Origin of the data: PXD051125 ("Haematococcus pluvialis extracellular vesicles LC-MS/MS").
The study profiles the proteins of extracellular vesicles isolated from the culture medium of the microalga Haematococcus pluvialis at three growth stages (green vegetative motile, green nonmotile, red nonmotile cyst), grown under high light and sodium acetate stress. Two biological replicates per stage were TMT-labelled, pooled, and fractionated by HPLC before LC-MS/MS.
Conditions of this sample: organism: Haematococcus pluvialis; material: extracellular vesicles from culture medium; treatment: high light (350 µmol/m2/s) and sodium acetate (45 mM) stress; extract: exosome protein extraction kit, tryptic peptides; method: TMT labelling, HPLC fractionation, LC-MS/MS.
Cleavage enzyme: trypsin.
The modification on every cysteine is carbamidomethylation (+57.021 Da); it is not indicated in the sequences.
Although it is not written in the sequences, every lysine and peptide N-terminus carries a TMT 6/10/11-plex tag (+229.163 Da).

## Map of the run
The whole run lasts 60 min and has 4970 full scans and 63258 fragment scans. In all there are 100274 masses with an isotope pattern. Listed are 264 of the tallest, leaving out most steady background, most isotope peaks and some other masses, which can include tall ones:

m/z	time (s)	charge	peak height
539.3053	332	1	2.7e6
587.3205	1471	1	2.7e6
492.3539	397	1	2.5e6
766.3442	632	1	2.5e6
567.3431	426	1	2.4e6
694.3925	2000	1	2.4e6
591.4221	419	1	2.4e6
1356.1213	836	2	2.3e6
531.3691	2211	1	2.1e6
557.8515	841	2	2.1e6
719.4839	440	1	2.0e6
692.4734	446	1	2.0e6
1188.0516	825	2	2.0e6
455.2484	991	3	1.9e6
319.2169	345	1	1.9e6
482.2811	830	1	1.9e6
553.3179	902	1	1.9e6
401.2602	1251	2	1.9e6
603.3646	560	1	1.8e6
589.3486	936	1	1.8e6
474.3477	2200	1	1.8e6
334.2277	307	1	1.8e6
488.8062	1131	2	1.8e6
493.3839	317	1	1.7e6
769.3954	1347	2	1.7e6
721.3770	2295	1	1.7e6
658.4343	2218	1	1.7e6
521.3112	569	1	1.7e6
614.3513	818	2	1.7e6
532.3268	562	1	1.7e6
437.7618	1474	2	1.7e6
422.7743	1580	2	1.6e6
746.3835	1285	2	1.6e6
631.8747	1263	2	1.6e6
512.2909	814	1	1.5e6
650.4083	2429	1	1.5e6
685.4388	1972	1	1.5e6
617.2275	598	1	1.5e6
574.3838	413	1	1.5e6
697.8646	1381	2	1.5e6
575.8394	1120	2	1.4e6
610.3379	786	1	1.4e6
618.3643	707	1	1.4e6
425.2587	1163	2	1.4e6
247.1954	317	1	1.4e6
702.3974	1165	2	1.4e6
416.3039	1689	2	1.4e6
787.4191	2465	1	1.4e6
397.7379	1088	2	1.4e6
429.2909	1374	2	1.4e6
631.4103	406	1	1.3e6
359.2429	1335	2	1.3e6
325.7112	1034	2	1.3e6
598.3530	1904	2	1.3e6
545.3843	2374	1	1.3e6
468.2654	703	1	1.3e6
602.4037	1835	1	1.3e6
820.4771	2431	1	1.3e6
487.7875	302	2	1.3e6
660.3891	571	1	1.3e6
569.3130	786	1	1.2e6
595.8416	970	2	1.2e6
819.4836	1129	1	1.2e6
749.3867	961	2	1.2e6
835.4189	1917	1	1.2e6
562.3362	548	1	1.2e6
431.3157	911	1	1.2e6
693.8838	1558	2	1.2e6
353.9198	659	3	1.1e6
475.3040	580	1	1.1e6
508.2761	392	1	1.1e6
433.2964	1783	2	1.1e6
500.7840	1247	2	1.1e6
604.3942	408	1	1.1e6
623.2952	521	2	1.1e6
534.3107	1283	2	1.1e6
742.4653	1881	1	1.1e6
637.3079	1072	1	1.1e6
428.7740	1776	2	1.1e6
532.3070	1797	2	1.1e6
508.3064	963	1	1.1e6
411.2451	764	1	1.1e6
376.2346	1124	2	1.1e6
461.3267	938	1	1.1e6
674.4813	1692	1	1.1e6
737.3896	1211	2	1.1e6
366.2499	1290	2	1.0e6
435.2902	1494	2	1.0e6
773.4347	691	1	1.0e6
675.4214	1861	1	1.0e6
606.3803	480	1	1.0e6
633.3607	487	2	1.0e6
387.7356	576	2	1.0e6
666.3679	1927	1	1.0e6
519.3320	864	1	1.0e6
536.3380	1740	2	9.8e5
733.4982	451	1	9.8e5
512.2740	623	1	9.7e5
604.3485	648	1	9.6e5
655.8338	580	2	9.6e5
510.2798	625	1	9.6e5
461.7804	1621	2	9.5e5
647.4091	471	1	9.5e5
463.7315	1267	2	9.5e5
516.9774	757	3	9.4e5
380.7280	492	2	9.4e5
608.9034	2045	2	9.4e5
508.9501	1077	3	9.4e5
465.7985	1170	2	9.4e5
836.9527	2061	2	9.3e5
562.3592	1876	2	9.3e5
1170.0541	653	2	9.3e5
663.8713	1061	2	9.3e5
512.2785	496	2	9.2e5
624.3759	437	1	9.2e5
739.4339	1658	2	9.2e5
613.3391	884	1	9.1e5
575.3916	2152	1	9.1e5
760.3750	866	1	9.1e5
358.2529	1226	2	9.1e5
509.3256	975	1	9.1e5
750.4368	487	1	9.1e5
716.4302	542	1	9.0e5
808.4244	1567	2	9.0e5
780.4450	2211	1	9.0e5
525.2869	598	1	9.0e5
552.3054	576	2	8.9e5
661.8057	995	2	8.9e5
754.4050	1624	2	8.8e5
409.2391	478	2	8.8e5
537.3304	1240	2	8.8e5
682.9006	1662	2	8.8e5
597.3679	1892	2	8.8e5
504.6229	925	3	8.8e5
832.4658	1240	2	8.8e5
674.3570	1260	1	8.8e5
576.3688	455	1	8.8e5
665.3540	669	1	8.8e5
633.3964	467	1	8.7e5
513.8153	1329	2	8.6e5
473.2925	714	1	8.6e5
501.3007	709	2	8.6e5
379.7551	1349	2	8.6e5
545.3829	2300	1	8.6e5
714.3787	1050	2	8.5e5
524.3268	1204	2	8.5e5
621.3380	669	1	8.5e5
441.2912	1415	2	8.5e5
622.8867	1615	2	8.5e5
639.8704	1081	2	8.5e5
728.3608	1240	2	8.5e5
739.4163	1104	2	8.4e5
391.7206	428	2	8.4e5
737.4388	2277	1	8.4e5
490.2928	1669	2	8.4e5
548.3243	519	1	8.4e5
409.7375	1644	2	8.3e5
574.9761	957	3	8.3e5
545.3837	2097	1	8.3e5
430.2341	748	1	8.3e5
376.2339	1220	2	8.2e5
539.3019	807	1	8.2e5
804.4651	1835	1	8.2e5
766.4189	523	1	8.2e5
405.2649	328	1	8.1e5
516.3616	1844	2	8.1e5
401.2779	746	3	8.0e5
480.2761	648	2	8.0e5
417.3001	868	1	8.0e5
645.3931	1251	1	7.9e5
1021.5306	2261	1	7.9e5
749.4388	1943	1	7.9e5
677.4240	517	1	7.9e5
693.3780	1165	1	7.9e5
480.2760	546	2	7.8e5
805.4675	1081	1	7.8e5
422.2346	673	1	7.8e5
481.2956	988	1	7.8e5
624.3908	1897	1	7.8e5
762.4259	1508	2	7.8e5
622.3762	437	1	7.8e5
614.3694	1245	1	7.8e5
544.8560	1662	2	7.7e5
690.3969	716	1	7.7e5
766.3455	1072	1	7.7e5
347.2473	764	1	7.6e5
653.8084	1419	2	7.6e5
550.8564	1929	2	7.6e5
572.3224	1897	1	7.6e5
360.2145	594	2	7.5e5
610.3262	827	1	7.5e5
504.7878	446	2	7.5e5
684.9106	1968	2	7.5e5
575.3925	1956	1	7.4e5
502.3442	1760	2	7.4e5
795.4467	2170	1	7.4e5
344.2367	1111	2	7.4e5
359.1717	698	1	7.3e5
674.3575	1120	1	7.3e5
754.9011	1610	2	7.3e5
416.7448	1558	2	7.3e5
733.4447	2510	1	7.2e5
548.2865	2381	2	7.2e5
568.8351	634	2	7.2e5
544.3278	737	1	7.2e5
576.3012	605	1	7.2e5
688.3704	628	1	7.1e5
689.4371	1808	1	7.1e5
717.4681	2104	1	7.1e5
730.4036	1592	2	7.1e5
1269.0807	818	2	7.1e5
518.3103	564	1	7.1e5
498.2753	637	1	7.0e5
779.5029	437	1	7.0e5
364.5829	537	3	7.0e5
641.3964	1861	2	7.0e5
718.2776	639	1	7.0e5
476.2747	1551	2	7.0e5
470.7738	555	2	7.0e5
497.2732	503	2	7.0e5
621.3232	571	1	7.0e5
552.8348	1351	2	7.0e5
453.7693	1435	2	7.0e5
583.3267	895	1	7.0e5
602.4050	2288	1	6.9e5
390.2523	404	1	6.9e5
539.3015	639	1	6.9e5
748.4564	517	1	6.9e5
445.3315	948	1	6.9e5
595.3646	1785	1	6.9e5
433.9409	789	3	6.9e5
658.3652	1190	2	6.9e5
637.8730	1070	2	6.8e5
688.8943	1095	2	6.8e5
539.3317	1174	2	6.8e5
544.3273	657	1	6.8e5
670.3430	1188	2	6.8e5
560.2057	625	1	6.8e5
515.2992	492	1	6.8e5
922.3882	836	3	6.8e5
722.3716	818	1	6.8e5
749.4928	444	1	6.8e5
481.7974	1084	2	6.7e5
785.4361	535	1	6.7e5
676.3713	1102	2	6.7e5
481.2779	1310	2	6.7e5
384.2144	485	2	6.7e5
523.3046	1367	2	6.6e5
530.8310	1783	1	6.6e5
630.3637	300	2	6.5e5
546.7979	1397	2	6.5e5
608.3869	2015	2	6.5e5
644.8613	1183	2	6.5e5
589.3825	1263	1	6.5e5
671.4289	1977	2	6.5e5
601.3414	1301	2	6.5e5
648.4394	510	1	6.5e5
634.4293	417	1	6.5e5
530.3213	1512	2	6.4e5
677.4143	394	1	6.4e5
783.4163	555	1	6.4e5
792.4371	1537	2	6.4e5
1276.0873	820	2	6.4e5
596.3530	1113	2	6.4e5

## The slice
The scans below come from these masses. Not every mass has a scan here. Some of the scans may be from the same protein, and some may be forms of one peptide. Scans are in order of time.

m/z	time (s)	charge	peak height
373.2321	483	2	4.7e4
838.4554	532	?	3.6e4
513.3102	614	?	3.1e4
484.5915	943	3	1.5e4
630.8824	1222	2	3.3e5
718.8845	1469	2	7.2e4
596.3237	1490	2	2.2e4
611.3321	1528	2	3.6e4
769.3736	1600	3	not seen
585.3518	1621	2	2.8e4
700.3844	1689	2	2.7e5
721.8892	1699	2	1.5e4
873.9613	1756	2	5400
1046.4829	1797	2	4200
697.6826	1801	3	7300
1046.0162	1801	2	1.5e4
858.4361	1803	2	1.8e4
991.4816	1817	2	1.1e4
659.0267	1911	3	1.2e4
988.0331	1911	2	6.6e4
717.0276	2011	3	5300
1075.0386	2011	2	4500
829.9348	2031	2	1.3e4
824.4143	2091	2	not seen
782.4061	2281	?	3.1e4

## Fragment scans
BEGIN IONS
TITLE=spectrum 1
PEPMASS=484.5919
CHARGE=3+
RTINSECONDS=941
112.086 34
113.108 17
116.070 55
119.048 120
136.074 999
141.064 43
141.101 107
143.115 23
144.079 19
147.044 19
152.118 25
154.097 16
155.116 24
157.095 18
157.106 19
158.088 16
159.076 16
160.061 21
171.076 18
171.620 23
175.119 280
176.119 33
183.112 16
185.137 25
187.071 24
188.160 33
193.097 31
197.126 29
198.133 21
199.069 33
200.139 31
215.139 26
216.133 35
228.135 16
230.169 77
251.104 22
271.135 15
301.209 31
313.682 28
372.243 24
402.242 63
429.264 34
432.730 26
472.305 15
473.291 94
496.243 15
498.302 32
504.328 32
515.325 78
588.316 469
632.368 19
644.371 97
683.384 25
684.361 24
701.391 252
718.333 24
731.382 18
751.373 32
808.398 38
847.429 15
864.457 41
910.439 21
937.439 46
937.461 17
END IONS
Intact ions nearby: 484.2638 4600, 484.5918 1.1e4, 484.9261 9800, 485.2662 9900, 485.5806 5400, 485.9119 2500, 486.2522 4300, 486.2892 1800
Best candidate: none found

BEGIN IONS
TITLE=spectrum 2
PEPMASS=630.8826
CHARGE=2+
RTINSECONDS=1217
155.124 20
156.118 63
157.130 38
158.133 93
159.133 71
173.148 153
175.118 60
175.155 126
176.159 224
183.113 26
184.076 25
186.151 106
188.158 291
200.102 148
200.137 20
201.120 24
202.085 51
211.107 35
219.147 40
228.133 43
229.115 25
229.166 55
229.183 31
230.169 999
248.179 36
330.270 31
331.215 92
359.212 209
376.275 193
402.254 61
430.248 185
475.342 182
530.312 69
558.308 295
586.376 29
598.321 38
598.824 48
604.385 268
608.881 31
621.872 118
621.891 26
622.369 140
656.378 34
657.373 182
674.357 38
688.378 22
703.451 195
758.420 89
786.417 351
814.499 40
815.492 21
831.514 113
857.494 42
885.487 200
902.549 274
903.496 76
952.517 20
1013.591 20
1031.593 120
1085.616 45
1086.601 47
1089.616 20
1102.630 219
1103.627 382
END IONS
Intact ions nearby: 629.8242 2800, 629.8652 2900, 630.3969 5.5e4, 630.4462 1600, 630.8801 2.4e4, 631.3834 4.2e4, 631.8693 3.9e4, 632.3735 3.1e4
Best candidate: EAQVEVK (good, 90%)
From: Vacuolar ATP synthase subunit E (HaLaN_21015, A0A699ZKX1, Haematococcus lacustris)
Annotated peaks: 200.102 (internal AQ), 200.137 (internal QV-CO), 228.133 (internal QV), 230.169 (cleaved tag), 331.215 (a(1)), 359.212 (b(1)), 376.275 (y(1)), 402.254 (a(2)), 430.248 (b(2)), 475.342 (y(2)), 530.312 (a(3)), 558.308 (b(3)), 586.376 (y(3)-H2O), 604.385 (y(3)), 621.872 (prec-H2O++), 622.369 (prec-NH3++), 657.373 (b(4)), 703.451 (y(4)), 758.420 (a(5)), 786.417 (b(5)), 831.514 (y(5)), 857.494 (a(6)), 885.487 (b(6)), 902.549 (y(6))

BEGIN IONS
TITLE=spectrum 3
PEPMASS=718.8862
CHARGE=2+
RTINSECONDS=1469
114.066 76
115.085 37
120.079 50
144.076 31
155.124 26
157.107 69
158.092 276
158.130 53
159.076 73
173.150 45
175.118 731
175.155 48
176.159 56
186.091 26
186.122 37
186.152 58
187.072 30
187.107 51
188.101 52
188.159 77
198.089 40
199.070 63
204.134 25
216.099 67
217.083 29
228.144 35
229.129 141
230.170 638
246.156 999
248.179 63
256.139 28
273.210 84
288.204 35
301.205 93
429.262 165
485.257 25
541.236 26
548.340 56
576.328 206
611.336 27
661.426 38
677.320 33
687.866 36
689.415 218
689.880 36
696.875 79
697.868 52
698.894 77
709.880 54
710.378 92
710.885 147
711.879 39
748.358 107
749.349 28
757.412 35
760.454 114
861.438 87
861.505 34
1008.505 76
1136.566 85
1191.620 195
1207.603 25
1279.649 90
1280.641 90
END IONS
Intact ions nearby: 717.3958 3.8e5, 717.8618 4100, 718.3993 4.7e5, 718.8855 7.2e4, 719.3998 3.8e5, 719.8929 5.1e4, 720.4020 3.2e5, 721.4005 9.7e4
Best candidate: AQFIATNTDAR (firm, 99%)
From: Phosphoglycolate phosphatase (HaLaN_21402, A0A699ZNI6, Haematococcus lacustris)
Annotated peaks: 120.079 (imm(F)), 157.107 (y(1)-H2O), 158.092 (y(1)-NH3), 159.076 (internal DA-CO), 175.118 (y(1)), 187.072 (internal DA), 188.101 (internal TN-CO), 199.070 (internal TD-H2O), 216.099 (internal TN), 217.083 (internal TD), 228.144 (y(2)-H2O), 229.129 (y(2)-NH3), 230.170 (cleaved tag), 246.156 (y(2)), 273.210 (a(1)), 301.205 (b(1)), 429.262 (b(2)), 548.340 (a(3)), 576.328 (b(3)), 677.320 (y(6)), 689.415 (b(4)), 709.880 (prec-H2O++), 710.378 (prec-NH3++), 710.885 (prec-NH3++ M+1), 748.358 (y(7)), 760.454 (b(5)), 861.438 (y(8)), 861.505 (b(6)), 1008.505 (y(9)), 1136.566 (y(10)), 1191.620 (b(9))

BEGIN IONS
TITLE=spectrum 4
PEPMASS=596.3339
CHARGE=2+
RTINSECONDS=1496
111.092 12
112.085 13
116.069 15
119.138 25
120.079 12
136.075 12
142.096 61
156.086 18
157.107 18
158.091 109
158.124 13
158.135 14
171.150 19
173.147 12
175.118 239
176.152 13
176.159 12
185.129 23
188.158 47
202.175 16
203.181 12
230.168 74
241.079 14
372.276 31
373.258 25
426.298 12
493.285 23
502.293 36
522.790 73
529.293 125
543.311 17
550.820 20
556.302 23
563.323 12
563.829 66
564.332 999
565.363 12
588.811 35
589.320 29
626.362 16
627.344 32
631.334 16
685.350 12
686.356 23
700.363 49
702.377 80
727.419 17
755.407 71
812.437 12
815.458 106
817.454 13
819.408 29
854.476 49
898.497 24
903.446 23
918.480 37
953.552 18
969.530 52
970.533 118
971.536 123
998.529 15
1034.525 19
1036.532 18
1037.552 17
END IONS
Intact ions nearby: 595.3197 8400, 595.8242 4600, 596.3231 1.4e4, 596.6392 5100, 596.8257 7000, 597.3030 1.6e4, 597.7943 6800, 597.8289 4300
Best candidate: M(ox)LAEEVVR (firm, 99%)
From: Uncharacterized protein (HaLaN_18540, A0A699ZYW3, Haematococcus lacustris)
Annotated peaks: 112.085 (imm(R-NH3)), 157.107 (y(1)-H2O), 158.091 (y(1)-NH3), 175.118 (y(1)), 230.168 (cleaved tag), 373.258 (y(3)), 502.293 (y(4)), 543.311 (b(3)-H2O), 564.332 (prec-CH4SO++), 631.334 (y(5)), 685.350 (y(6)-NH3), 702.377 (y(6)), 755.407 (b(5)-CH4SO), 815.458 (y(7)), 819.408 (b(5)), 854.476 (b(6)-CH4SO), 918.480 (b(6)), 953.552 (b(7)-CH4SO)

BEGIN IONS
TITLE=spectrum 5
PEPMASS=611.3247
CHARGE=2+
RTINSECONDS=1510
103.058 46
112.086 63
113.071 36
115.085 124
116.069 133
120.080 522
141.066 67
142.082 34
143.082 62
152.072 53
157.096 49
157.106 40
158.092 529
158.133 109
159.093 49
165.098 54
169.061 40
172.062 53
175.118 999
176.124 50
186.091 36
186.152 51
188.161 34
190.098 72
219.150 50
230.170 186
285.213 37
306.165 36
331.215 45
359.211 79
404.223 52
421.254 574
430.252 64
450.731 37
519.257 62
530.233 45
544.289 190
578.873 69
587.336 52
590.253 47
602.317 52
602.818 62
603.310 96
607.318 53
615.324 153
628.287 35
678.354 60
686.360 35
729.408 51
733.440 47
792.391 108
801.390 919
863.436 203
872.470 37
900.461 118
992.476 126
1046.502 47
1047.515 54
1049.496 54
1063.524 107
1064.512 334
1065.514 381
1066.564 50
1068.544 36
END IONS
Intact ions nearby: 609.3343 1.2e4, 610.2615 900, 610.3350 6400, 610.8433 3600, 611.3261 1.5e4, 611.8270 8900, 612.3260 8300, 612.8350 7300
Best candidate: EANAADVFR (firm, 99%)
From: Gamma-soluble NSF attachment protein (HaLaN_04261, A0A699YQY5, Haematococcus lacustris)
Annotated peaks: 112.086 (imm(R-NH3)), 115.085 (internal AA-CO), 120.080 (imm(F)), 143.082 (internal AA), 157.106 (y(1)-H2O), 158.092 (y(1)-NH3), 159.093 (y(1)-NH3 M+1), 175.118 (y(1)), 176.124 (y(1) M+1), 230.170 (cleaved tag), 331.215 (a(1)), 359.211 (b(1)), 404.223 (y(3)-NH3), 421.254 (y(3)), 430.252 (b(2)), 519.257 (y(4)-NH3), 544.289 (b(3)), 587.336 (a(4)), 602.317 (prec-H2O++), 602.818 (prec-NH3++), 607.318 (y(5)), 615.324 (b(4)), 678.354 (y(6)), 686.360 (b(5)), 792.391 (y(7)), 801.390 (b(6)), 863.436 (y(8)), 900.461 (b(7)), 1047.515 (b(8))

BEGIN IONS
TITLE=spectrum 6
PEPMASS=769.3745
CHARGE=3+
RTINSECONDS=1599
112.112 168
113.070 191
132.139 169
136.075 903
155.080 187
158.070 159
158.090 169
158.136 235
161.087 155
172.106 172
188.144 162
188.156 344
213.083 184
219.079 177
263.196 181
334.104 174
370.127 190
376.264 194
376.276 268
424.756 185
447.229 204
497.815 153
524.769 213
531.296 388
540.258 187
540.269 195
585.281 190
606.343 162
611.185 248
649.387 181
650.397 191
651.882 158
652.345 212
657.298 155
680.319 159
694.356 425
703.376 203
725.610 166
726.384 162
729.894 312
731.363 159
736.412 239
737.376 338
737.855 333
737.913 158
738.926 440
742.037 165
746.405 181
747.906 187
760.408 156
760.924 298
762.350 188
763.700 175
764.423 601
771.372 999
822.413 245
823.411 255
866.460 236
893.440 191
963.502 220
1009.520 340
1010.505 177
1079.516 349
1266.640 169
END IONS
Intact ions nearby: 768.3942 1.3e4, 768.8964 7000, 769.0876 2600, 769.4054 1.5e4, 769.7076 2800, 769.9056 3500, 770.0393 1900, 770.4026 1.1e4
Best candidate: DSVYQAGEM(ox)AGSTDCIK (firm, 99%)
From: histidine kinase (HaLaN_09455, A0A699YVG2, Haematococcus lacustris)
Annotated peaks: 136.075 (imm(Y)), 334.104 (internal GEM(ox)), 376.276 (y(1)), 531.296 (b(3)), 649.387 (y(3)), 694.356 (b(4)), 746.405 (y(4)-H2O), 763.700 (prec-NH3+++), 764.423 (y(4)), 822.413 (b(5)), 823.411 (b(5) M+1), 893.440 (b(6)), 1009.520 (y(7)), 1079.516 (b(8))

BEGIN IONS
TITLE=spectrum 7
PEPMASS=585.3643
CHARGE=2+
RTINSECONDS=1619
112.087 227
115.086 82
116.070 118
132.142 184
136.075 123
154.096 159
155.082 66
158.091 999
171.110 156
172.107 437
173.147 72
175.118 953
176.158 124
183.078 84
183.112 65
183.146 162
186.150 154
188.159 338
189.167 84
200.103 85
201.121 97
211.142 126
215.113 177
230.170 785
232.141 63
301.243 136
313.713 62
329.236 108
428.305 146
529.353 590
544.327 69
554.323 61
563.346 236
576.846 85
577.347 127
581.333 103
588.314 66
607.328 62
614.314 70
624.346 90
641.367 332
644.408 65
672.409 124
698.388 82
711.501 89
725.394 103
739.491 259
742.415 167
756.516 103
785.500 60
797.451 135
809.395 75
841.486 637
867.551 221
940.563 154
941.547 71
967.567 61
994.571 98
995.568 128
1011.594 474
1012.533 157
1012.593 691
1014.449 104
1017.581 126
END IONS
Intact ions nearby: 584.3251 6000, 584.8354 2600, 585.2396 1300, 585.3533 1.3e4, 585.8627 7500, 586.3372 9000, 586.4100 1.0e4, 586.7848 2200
Best candidate: VVTPLQAGR (firm, 99%)
From: PPDK_N domain-containing protein (HaLaN_11673, A0A699Z9B3, Haematococcus lacustris)
Annotated peaks: 112.087 (imm(R-NH3)), 158.091 (y(1)-NH3), 172.107 (internal QA-CO), 175.118 (y(1)), 183.112 (internal VT-H2O), 183.146 (internal PL-CO), 200.103 (internal QA), 201.121 (internal VT), 211.142 (internal PL), 215.113 (y(2)-NH3), 230.170 (cleaved tag), 232.141 (y(2)), 301.243 (a(1)), 329.236 (b(1)), 428.305 (b(2)), 529.353 (b(3)), 544.327 (y(5)), 576.846 (prec-NH3++), 624.346 (y(6)-NH3), 641.367 (y(6)), 725.394 (y(7)-NH3), 739.491 (b(5)), 742.415 (y(7)), 841.486 (y(8)), 867.551 (b(6))

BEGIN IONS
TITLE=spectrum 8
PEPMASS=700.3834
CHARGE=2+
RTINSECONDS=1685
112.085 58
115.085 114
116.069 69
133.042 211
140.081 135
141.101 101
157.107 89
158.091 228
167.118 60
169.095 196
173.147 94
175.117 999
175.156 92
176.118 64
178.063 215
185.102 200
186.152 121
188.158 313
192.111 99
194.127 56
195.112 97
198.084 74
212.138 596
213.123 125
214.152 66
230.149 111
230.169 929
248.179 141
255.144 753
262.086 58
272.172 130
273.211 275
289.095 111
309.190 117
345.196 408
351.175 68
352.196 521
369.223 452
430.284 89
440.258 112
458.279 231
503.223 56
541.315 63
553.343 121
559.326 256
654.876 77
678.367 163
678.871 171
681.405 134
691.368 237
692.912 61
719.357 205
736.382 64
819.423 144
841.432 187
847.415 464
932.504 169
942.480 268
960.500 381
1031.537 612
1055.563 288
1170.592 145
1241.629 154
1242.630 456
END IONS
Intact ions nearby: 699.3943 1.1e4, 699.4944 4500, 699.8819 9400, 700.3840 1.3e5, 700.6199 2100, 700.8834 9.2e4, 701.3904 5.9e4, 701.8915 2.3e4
Best candidate: DLTCQLAPPR (firm, 99%)
From: Uncharacterized protein (HaLaN_12693, A0A699ZKK1, Haematococcus lacustris)
Annotated peaks: 112.085 (imm(R-NH3)), 133.042 (imm(C(cam))), 141.101 (internal AP-CO), 157.107 (y(1)-H2O), 158.091 (y(1)-NH3), 167.118 (internal PP-CO), 169.095 (internal AP), 175.117 (y(1)), 195.112 (internal PP), 230.169 (cleaved tag), 255.144 (y(2)-NH3), 262.086 (internal TC), 272.172 (y(2)), 289.095 (internal CQ), 345.196 (b(1)), 352.196 (y(3)-NH3), 369.223 (y(3)), 430.284 (a(2)), 440.258 (y(4)), 458.279 (b(2)), 503.223 (internal LTCQ), 541.315 (b(3)-H2O), 553.343 (y(5)), 559.326 (b(3)), 681.405 (y(6)), 691.368 (prec-H2O++), 719.357 (b(4)), 819.423 (a(5)), 841.432 (y(7)), 847.415 (b(5)), 932.504 (a(6)), 942.480 (y(8)), 960.500 (b(6)), 1031.537 (b(7)), 1055.563 (y(9))

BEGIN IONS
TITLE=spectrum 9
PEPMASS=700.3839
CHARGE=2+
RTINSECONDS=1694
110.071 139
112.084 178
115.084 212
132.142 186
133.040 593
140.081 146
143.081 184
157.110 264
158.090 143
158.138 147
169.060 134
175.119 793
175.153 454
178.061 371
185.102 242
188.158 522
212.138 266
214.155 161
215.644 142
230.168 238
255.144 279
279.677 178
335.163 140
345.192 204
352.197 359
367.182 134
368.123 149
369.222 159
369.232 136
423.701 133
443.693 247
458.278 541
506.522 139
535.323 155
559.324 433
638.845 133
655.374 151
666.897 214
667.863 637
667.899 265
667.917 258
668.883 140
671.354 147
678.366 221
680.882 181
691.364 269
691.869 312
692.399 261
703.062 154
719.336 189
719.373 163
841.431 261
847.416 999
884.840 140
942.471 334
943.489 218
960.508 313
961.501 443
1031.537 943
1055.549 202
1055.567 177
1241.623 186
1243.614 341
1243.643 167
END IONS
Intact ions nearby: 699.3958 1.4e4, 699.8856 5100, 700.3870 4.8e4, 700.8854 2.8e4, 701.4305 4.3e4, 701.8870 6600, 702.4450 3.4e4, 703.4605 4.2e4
The same precursor as scan 8 and at about the same time. Recurring here: that scan's b(5), b(6), b(7), y(1), y(3), y(7), y(8) and y(9).
Best candidate: DLTCQLAPPR (firm, 99%)
From: Uncharacterized protein (HaLaN_12693, A0A699ZKK1, Haematococcus lacustris)
Annotated peaks: 158.090 (y(1)-NH3), 175.119 (y(1)), 230.168 (cleaved tag), 255.144 (y(2)-NH3), 345.192 (b(1)), 352.197 (y(3)-NH3), 369.222 (y(3)), 458.278 (b(2)), 559.324 (b(3)), 691.364 (prec-H2O++), 691.869 (prec-NH3++), 719.373 (b(4)), 841.431 (y(7)), 847.416 (b(5)), 942.471 (y(8)), 943.489 (b(6)-NH3), 960.508 (b(6)), 1031.537 (b(7)), 1055.567 (y(9))

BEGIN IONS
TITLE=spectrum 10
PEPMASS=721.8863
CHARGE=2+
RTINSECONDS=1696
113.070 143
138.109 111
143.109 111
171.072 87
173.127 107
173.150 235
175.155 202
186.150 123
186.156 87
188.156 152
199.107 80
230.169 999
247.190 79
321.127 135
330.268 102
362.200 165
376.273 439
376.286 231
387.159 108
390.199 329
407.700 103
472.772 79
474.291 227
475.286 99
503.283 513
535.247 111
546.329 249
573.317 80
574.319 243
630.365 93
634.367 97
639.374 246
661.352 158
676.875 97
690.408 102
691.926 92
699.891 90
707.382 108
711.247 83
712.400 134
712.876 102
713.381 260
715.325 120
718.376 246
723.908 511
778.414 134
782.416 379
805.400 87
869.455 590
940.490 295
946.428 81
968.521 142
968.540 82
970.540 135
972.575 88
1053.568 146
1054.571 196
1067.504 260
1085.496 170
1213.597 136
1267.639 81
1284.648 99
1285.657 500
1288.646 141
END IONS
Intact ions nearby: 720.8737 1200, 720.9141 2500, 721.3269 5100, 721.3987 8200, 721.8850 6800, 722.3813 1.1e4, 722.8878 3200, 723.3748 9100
Best candidate: CLASGSFDK (firm, 99%)
From: WD_REPEATS_REGION domain-containing protein (HaLaN_12500, A0A699ZB86, Haematococcus lacustris)
Annotated peaks: 230.169 (cleaved tag), 362.200 (a(1)), 376.273 (y(1)), 390.199 (b(1)), 475.286 (a(2)), 503.283 (b(2)), 546.329 (a(3)), 574.319 (b(3)), 661.352 (b(4)), 707.382 (y(4)-H2O), 712.876 (prec-H2O++), 713.381 (prec-NH3++), 718.376 (b(5)), 782.416 (y(5)), 805.400 (b(6)), 869.455 (y(6)), 940.490 (y(7)), 1053.568 (y(8)), 1067.504 (b(8))

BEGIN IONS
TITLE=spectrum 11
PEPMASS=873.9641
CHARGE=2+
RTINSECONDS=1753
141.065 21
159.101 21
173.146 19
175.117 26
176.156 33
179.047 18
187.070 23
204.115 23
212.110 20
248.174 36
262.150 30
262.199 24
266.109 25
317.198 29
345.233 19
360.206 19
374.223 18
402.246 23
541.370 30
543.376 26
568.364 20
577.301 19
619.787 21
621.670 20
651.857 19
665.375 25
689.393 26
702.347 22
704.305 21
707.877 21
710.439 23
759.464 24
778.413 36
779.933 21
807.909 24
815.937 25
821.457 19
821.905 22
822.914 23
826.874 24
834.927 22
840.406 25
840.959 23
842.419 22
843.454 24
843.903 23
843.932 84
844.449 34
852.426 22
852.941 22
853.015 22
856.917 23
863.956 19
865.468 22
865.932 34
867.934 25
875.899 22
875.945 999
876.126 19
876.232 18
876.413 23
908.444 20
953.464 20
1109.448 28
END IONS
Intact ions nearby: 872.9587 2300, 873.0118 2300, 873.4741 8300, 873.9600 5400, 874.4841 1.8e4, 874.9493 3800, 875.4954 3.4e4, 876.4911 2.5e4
Best candidate: no peptide assigned

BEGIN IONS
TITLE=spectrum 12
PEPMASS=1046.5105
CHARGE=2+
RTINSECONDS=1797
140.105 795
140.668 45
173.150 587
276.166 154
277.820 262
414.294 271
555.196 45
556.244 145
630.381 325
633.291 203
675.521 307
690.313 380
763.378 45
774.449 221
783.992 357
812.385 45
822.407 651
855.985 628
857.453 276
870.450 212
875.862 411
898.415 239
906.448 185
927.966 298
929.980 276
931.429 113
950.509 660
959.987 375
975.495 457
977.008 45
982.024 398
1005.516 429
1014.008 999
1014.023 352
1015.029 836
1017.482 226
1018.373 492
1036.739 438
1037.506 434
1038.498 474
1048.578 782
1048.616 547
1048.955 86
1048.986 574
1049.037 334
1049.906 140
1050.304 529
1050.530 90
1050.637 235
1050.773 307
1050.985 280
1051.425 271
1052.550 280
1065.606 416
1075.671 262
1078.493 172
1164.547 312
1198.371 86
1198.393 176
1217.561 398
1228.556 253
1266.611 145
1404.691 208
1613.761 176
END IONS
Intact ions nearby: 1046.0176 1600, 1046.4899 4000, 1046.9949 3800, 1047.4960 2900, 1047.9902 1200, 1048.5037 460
Best candidate: LADVNDAM(ox)GGVIGGNADTR selected as M+1 (tentative, 45%); else something unlisted (tentative, 55%)
From: Golgi SNAP receptor complex member 1-2 (HaLaN_18005, A0A699ZQZ5, Haematococcus lacustris), if the peptide is right
Annotated peaks: 276.166 (y(2)), 414.294 (b(2)), 633.291 (y(6)), 690.313 (y(7)), 857.453 (b(6)), 1014.023 (prec-CH4SO++), 1037.506 (prec-NH3++), 1217.561 (y(13)-NH3)

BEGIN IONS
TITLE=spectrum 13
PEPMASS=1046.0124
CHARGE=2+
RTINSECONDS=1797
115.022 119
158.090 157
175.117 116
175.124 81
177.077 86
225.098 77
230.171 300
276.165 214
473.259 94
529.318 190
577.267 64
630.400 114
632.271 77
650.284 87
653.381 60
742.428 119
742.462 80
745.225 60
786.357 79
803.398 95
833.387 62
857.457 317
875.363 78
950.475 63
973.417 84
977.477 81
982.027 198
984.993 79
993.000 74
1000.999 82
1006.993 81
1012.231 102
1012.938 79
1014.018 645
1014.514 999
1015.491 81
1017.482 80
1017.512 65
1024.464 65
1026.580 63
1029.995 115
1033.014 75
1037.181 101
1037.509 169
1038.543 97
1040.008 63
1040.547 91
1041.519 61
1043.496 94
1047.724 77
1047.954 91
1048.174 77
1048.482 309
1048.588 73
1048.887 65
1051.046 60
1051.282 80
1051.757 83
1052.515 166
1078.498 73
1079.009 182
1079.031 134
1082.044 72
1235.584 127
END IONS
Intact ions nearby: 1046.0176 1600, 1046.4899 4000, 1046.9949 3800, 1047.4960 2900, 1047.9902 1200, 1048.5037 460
Best candidate: LADVNDAM(ox)GGVIGGNADTR (good, 90%)
From: Golgi SNAP receptor complex member 1-2 (HaLaN_18005, A0A699ZQZ5, Haematococcus lacustris)
Annotated peaks: 158.090 (y(1)-NH3), 175.117 (y(1)), 230.171 (cleaved tag), 276.165 (y(2)), 529.318 (b(3)), 742.428 (b(5)), 803.398 (y(8)), 857.457 (b(6)), 1014.018 (prec-CH4SO++), 1014.514 (prec-CH4SO++ M+1), 1037.509 (prec-NH3++)

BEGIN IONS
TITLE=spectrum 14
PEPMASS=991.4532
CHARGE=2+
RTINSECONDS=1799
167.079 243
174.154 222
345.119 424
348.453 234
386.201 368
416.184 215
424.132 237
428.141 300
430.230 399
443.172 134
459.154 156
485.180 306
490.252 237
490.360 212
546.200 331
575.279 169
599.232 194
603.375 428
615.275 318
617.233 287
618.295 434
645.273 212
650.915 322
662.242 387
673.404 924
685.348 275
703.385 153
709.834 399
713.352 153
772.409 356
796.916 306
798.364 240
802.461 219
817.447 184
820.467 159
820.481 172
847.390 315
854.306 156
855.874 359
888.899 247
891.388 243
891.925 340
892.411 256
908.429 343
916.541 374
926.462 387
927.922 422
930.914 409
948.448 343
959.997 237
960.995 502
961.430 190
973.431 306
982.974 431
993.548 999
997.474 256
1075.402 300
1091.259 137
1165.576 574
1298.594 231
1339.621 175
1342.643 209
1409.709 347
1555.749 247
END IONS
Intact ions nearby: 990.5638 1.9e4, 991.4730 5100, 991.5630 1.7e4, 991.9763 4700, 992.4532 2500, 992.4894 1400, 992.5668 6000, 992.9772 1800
Best candidate: no confident match

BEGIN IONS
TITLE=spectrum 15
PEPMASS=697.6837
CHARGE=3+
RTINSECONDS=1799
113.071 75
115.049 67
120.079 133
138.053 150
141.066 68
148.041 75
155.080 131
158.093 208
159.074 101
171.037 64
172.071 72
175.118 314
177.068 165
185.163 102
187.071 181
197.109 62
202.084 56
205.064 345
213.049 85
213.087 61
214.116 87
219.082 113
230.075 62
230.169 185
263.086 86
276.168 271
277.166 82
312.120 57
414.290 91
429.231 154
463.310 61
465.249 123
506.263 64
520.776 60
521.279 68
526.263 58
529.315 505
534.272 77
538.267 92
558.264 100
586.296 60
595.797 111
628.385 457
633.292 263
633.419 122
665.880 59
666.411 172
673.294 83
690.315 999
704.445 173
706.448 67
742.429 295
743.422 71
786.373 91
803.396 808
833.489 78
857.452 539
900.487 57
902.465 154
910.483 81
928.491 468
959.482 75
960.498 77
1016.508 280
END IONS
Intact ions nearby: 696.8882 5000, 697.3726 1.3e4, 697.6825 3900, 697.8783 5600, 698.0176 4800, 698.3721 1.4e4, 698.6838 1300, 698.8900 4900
Same neutral mass as scan 13, at another charge and at about the same time. Recurring here: scan 13's b(3), b(5), b(6), y(1), y(2) and y(8).
Best candidate: LADVNDAM(ox)GGVIGGNADTR (firm, 99%)
From: Golgi SNAP receptor complex member 1-2 (HaLaN_18005, A0A699ZQZ5, Haematococcus lacustris)
Annotated peaks: 115.049 (internal GG), 158.093 (y(1)-NH3), 172.071 (internal GN), 175.118 (y(1)), 177.068 (internal M(ox)G-CO), 187.071 (internal AD), 205.064 (internal M(ox)G), 214.116 (internal VN), 230.075 (internal ND), 230.169 (cleaved tag), 276.168 (y(2)), 414.290 (b(2)), 529.315 (b(3)), 558.264 (y(5)-H2O), 628.385 (b(4)), 633.292 (y(6)), 690.315 (y(7)), 742.429 (b(5)), 786.373 (y(8)-NH3), 803.396 (y(8)), 857.452 (b(6)), 902.465 (y(9)), 910.483 (b(7)-H2O), 928.491 (b(7)), 959.482 (y(10)), 1016.508 (y(11))

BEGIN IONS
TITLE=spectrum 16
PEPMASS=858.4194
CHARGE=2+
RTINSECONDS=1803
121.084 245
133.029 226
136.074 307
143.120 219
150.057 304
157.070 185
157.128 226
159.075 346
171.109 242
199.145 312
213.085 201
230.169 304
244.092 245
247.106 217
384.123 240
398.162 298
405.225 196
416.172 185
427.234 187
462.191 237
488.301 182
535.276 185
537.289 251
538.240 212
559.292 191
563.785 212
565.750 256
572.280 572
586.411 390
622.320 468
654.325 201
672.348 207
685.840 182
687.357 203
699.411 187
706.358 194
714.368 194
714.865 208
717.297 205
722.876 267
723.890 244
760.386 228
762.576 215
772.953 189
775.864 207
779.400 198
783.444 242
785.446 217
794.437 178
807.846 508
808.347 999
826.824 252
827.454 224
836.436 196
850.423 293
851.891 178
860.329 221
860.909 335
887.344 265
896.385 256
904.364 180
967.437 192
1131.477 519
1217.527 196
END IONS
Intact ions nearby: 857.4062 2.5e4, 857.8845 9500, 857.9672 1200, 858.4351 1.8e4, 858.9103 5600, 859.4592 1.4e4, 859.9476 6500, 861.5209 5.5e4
Best candidate: no confident match

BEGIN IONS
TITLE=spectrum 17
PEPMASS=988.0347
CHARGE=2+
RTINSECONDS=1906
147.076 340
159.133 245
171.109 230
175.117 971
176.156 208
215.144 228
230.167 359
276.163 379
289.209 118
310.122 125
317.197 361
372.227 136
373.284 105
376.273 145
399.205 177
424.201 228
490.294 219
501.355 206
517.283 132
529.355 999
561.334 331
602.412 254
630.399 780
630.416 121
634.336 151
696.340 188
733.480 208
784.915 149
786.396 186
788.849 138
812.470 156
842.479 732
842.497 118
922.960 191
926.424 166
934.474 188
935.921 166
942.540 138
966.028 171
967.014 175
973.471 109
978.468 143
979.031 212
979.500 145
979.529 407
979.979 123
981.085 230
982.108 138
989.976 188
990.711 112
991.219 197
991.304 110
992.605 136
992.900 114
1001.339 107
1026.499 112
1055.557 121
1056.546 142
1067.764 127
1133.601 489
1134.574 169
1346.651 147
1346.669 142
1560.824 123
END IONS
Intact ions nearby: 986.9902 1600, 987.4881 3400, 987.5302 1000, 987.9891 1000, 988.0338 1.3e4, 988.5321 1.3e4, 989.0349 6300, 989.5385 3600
Best candidate: SVLTPDVGGTGSNATLTR (good, 90%)
From: Iso_dh domain-containing protein (HaLaN_04478, A0A699YGS3, Haematococcus lacustris)
Annotated peaks: 175.117 (y(1)), 230.167 (cleaved tag), 276.163 (y(2)), 289.209 (a(1)), 317.197 (b(1)), 372.227 (y(3)-NH3), 490.294 (y(4)), 501.355 (a(3)), 529.355 (b(3)), 561.334 (y(5)), 630.399 (b(4)), 842.479 (b(6)), 979.031 (prec-H2O++), 979.529 (prec-NH3++), 1133.601 (y(12))

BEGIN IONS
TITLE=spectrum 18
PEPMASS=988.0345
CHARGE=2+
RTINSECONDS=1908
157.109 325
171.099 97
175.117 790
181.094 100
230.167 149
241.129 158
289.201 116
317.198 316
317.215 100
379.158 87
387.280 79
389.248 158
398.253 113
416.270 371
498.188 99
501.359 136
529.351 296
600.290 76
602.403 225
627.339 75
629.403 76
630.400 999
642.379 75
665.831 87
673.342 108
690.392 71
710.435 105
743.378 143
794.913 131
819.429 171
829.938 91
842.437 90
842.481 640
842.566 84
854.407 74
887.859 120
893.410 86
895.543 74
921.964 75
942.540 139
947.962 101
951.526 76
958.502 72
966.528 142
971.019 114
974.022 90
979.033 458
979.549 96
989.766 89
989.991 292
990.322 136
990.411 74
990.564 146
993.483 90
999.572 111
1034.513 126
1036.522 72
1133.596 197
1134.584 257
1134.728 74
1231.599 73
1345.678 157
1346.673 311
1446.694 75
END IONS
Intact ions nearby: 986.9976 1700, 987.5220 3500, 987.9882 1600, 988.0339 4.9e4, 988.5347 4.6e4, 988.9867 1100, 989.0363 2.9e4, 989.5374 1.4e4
Same precursor as scan 17 and at about the same time. Recurring here: scan 17's b(1), b(3), b(4), b(6), y(1) and y(12).
Best candidate: SVLTPDVGGTGSNATLTR (firm, 99%)
From: Iso_dh domain-containing protein (HaLaN_04478, A0A699YGS3, Haematococcus lacustris)
Annotated peaks: 157.109 (y(1)-H2O), 175.117 (y(1)), 317.198 (b(1)), 389.248 (y(3)), 398.253 (b(2)-H2O), 416.270 (b(2)), 501.359 (a(3)), 529.351 (b(3)), 602.403 (a(4)), 630.400 (b(4)), 673.342 (y(14)++), 819.429 (y(8)), 829.938 (y(17)++), 842.481 (b(6)), 979.033 (prec-H2O++), 1034.513 (y(11)), 1133.596 (y(12)), 1231.599 (y(13)-NH3), 1345.678 (y(14)), 1446.694 (y(15))

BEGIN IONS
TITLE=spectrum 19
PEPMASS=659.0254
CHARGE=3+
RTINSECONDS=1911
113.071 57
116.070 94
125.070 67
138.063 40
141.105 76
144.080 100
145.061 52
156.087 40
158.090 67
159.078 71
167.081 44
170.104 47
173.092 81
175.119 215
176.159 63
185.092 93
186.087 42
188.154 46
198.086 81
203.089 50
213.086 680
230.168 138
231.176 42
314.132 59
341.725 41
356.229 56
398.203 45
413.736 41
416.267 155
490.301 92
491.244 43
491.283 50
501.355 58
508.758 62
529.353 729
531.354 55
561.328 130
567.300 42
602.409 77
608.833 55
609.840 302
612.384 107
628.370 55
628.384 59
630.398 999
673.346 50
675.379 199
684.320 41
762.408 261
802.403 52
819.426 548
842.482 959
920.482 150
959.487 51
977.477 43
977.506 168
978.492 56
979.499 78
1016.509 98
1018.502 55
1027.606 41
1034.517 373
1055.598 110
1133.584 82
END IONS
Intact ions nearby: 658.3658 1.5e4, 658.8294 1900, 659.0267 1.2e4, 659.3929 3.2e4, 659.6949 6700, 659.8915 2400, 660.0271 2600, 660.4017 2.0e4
Same neutral mass as scan 18, in a different charge state and at about the same time. Shared peaks include scan 18's b(3), b(4), b(6), y(1), y(8), y(11), y(12) and y(14)++.
Best candidate: SVLTPDVGGTGSNATLTR (firm, 99%)
From: Iso_dh domain-containing protein (HaLaN_04478, A0A699YGS3, Haematococcus lacustris)
Annotated peaks: 145.061 (internal GS), 158.090 (y(1)-NH3), 159.078 (internal GT), 173.092 (internal AT), 175.119 (y(1)), 185.092 (internal PD-CO), 186.087 (internal NA), 213.086 (internal PD), 230.168 (cleaved tag), 314.132 (internal TPD), 416.267 (b(2)), 490.301 (y(4)), 501.355 (a(3)), 508.758 (y(11)-H2O++), 529.353 (b(3)), 561.328 (y(5)), 567.300 (y(12)++), 602.409 (a(4)), 612.384 (b(4)-H2O), 630.398 (b(4)), 673.346 (y(14)++), 675.379 (y(6)), 762.408 (y(7)), 802.403 (y(8)-NH3), 819.426 (y(8)), 842.482 (b(6)), 920.482 (y(9)), 959.487 (y(10)-H2O), 977.506 (y(10)), 1016.509 (y(11)-H2O), 1034.517 (y(11)), 1055.598 (b(9)), 1133.584 (y(12))

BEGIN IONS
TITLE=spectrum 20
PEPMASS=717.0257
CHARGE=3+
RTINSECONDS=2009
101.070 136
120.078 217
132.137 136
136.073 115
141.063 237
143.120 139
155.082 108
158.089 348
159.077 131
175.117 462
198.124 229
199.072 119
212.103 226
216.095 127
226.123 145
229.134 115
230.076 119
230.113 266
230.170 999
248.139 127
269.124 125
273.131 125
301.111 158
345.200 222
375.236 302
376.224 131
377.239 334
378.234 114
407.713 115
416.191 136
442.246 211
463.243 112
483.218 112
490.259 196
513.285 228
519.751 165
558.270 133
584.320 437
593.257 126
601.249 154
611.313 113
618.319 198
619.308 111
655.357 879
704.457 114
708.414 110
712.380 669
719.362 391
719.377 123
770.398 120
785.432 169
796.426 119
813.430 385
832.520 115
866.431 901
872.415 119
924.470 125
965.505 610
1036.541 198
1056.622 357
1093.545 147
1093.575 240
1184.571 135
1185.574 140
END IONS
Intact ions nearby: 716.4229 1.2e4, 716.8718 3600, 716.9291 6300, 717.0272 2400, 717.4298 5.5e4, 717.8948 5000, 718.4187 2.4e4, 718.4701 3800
Best candidate: DPAAAGTQDGAVFTQDLSR (firm, 99%)
From: REJ domain-containing protein (HaLaN_26293, A0A6A0A5W4, Haematococcus lacustris)
Annotated peaks: 101.070 (imm(Q)), 120.078 (imm(F)), 159.077 (internal GT), 175.117 (y(1)), 212.103 (internal TQ-H2O), 230.113 (internal TQ), 230.170 (cleaved tag), 301.111 (internal QDG), 345.200 (b(1)), 375.236 (y(3)), 442.246 (b(2)), 490.259 (y(4)), 513.285 (b(3)), 584.320 (b(4)), 618.319 (y(5)), 655.357 (b(5)), 712.380 (b(6)), 719.362 (y(6)), 785.432 (a(7)), 813.430 (b(7)), 866.431 (y(7)), 924.470 (b(8)-NH3), 965.505 (y(8)), 1036.541 (y(9)), 1093.575 (y(10)), 1184.571 (b(11)), 1185.574 (b(11) M+1)

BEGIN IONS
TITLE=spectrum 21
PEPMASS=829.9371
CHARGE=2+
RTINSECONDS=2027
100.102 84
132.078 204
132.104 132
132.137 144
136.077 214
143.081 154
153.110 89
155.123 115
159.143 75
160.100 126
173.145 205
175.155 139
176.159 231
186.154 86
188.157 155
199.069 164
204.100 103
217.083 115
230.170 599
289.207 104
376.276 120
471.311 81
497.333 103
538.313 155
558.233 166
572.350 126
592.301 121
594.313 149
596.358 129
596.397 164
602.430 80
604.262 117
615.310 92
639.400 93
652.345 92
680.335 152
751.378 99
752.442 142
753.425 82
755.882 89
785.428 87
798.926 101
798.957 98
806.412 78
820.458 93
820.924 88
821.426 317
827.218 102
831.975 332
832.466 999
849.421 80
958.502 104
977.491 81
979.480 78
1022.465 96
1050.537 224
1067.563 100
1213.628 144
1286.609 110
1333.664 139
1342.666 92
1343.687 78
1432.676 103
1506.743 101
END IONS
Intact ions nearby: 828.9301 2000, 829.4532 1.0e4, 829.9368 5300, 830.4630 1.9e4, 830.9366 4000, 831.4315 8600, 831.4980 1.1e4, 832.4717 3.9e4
Best candidate: SEFSPEDVYK (good, 90%)
From: Uncharacterized protein (HaLaN_29528, A0A6A0AEE7, Haematococcus lacustris)
Annotated peaks: 136.077 (imm(Y)), 230.170 (cleaved tag), 289.207 (a(1)), 376.276 (y(1)), 652.345 (a(4)), 680.335 (b(4)), 753.425 (y(4)), 820.924 (prec-H2O++), 821.426 (prec-NH3++), 1213.628 (y(8)), 1342.666 (y(9))

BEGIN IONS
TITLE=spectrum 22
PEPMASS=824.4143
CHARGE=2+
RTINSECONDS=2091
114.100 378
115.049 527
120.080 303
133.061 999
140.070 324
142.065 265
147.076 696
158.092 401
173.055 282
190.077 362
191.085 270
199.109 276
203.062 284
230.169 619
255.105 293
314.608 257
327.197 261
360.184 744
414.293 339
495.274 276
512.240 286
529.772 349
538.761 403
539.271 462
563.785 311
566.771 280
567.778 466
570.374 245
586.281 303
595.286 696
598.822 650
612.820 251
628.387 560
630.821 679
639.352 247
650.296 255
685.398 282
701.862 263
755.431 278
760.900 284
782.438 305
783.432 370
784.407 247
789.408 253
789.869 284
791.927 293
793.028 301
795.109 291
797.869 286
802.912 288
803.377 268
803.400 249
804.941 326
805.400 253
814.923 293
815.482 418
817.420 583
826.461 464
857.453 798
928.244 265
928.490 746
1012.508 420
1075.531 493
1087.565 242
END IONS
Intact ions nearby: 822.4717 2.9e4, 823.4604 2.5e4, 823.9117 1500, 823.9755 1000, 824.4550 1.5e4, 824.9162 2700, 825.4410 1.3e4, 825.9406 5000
Relative to scan 15, the neutral mass is about 443.22 Da lighter. The peaks in common include that scan's b(2), b(4), b(6) and b(7). Shifted by that mass: scan 15's y(8) to 360.184 (y(4) here).
Best candidate: LADVNDAM(ox)GGVIGGN (firm, 99%)
From: Golgi SNAP receptor complex member 1-2 (HaLaN_18005, A0A699ZQZ5, Haematococcus lacustris)
Annotated peaks: 115.049 (y(1)-H2O), 133.061 (y(1)), 173.055 (y(2)-NH3), 230.169 (cleaved tag), 360.184 (y(4)), 414.293 (b(2)), 628.387 (b(4)), 857.453 (b(6)), 928.490 (b(7)), 1075.531 (b(8))

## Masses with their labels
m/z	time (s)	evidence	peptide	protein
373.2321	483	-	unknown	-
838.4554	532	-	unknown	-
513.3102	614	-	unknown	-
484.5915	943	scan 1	unknown	-
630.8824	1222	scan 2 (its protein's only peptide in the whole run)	EAQVEVK	Vacuolar ATP synthase subunit E (A0A699ZKX1) (rests on one peptide)
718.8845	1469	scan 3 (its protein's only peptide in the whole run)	AQFIATNTDAR	Phosphoglycolate phosphatase (A0A699ZNI6) (rests on one peptide)
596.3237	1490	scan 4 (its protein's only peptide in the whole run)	M(ox)LAEEVVR	Uncharacterized protein (A0A699ZYW3) (rests on one peptide)
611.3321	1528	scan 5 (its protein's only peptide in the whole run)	EANAADVFR	Gamma-soluble NSF attachment protein (A0A699YQY5) (rests on one peptide)
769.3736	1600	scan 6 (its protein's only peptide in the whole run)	DSVYQAGEM(ox)AGSTDCIK	histidine kinase (A0A699YVG2) (rests on one peptide)
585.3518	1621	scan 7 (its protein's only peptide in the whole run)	VVTPLQAGR	PPDK_N domain-containing protein (A0A699Z9B3) (rests on one peptide)
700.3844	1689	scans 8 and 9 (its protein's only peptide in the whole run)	DLTCQLAPPR	Uncharacterized protein (A0A699ZKK1) (rests on one peptide)
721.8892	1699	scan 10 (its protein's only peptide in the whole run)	CLASGSFDK	WD_REPEATS_REGION domain-containing protein (A0A699ZB86) (rests on one peptide)
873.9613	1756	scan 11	unknown	-
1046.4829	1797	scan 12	LADVNDAM(ox)GGVIGGNADTR selected as M+1 (only a guess)	Golgi SNAP receptor complex member 1-2 (A0A699ZQZ5), if the peptide is right
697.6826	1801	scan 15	LADVNDAM(ox)GGVIGGNADTR	Golgi SNAP receptor complex member 1-2 (A0A699ZQZ5)
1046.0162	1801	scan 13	LADVNDAM(ox)GGVIGGNADTR	Golgi SNAP receptor complex member 1-2 (A0A699ZQZ5)
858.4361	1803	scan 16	unknown	-
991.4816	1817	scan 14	unknown	-
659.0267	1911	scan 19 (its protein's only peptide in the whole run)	SVLTPDVGGTGSNATLTR	Iso_dh domain-containing protein (A0A699YGS3) (rests on one peptide)
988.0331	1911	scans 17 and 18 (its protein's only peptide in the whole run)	SVLTPDVGGTGSNATLTR	Iso_dh domain-containing protein (A0A699YGS3) (rests on one peptide)
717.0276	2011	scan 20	DPAAAGTQDGAVFTQDLSR	REJ domain-containing protein (A0A6A0A5W4)
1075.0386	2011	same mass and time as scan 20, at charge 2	DPAAAGTQDGAVFTQDLSR	REJ domain-containing protein (A0A6A0A5W4)
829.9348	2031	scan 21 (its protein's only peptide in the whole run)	SEFSPEDVYK	Uncharacterized protein (A0A6A0AEE7) (rests on one peptide)
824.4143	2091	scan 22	LADVNDAM(ox)GGVIGGN	Golgi SNAP receptor complex member 1-2 (A0A699ZQZ5)
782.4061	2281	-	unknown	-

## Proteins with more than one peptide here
- Scans 13, 15 and 22: 2 peptides of Golgi SNAP receptor complex member 1-2 (HaLaN_18005, A0A699ZQZ5, Haematococcus lacustris). These scans cover residues 97-115 of its 470 residues. Scan 12 may belong here too.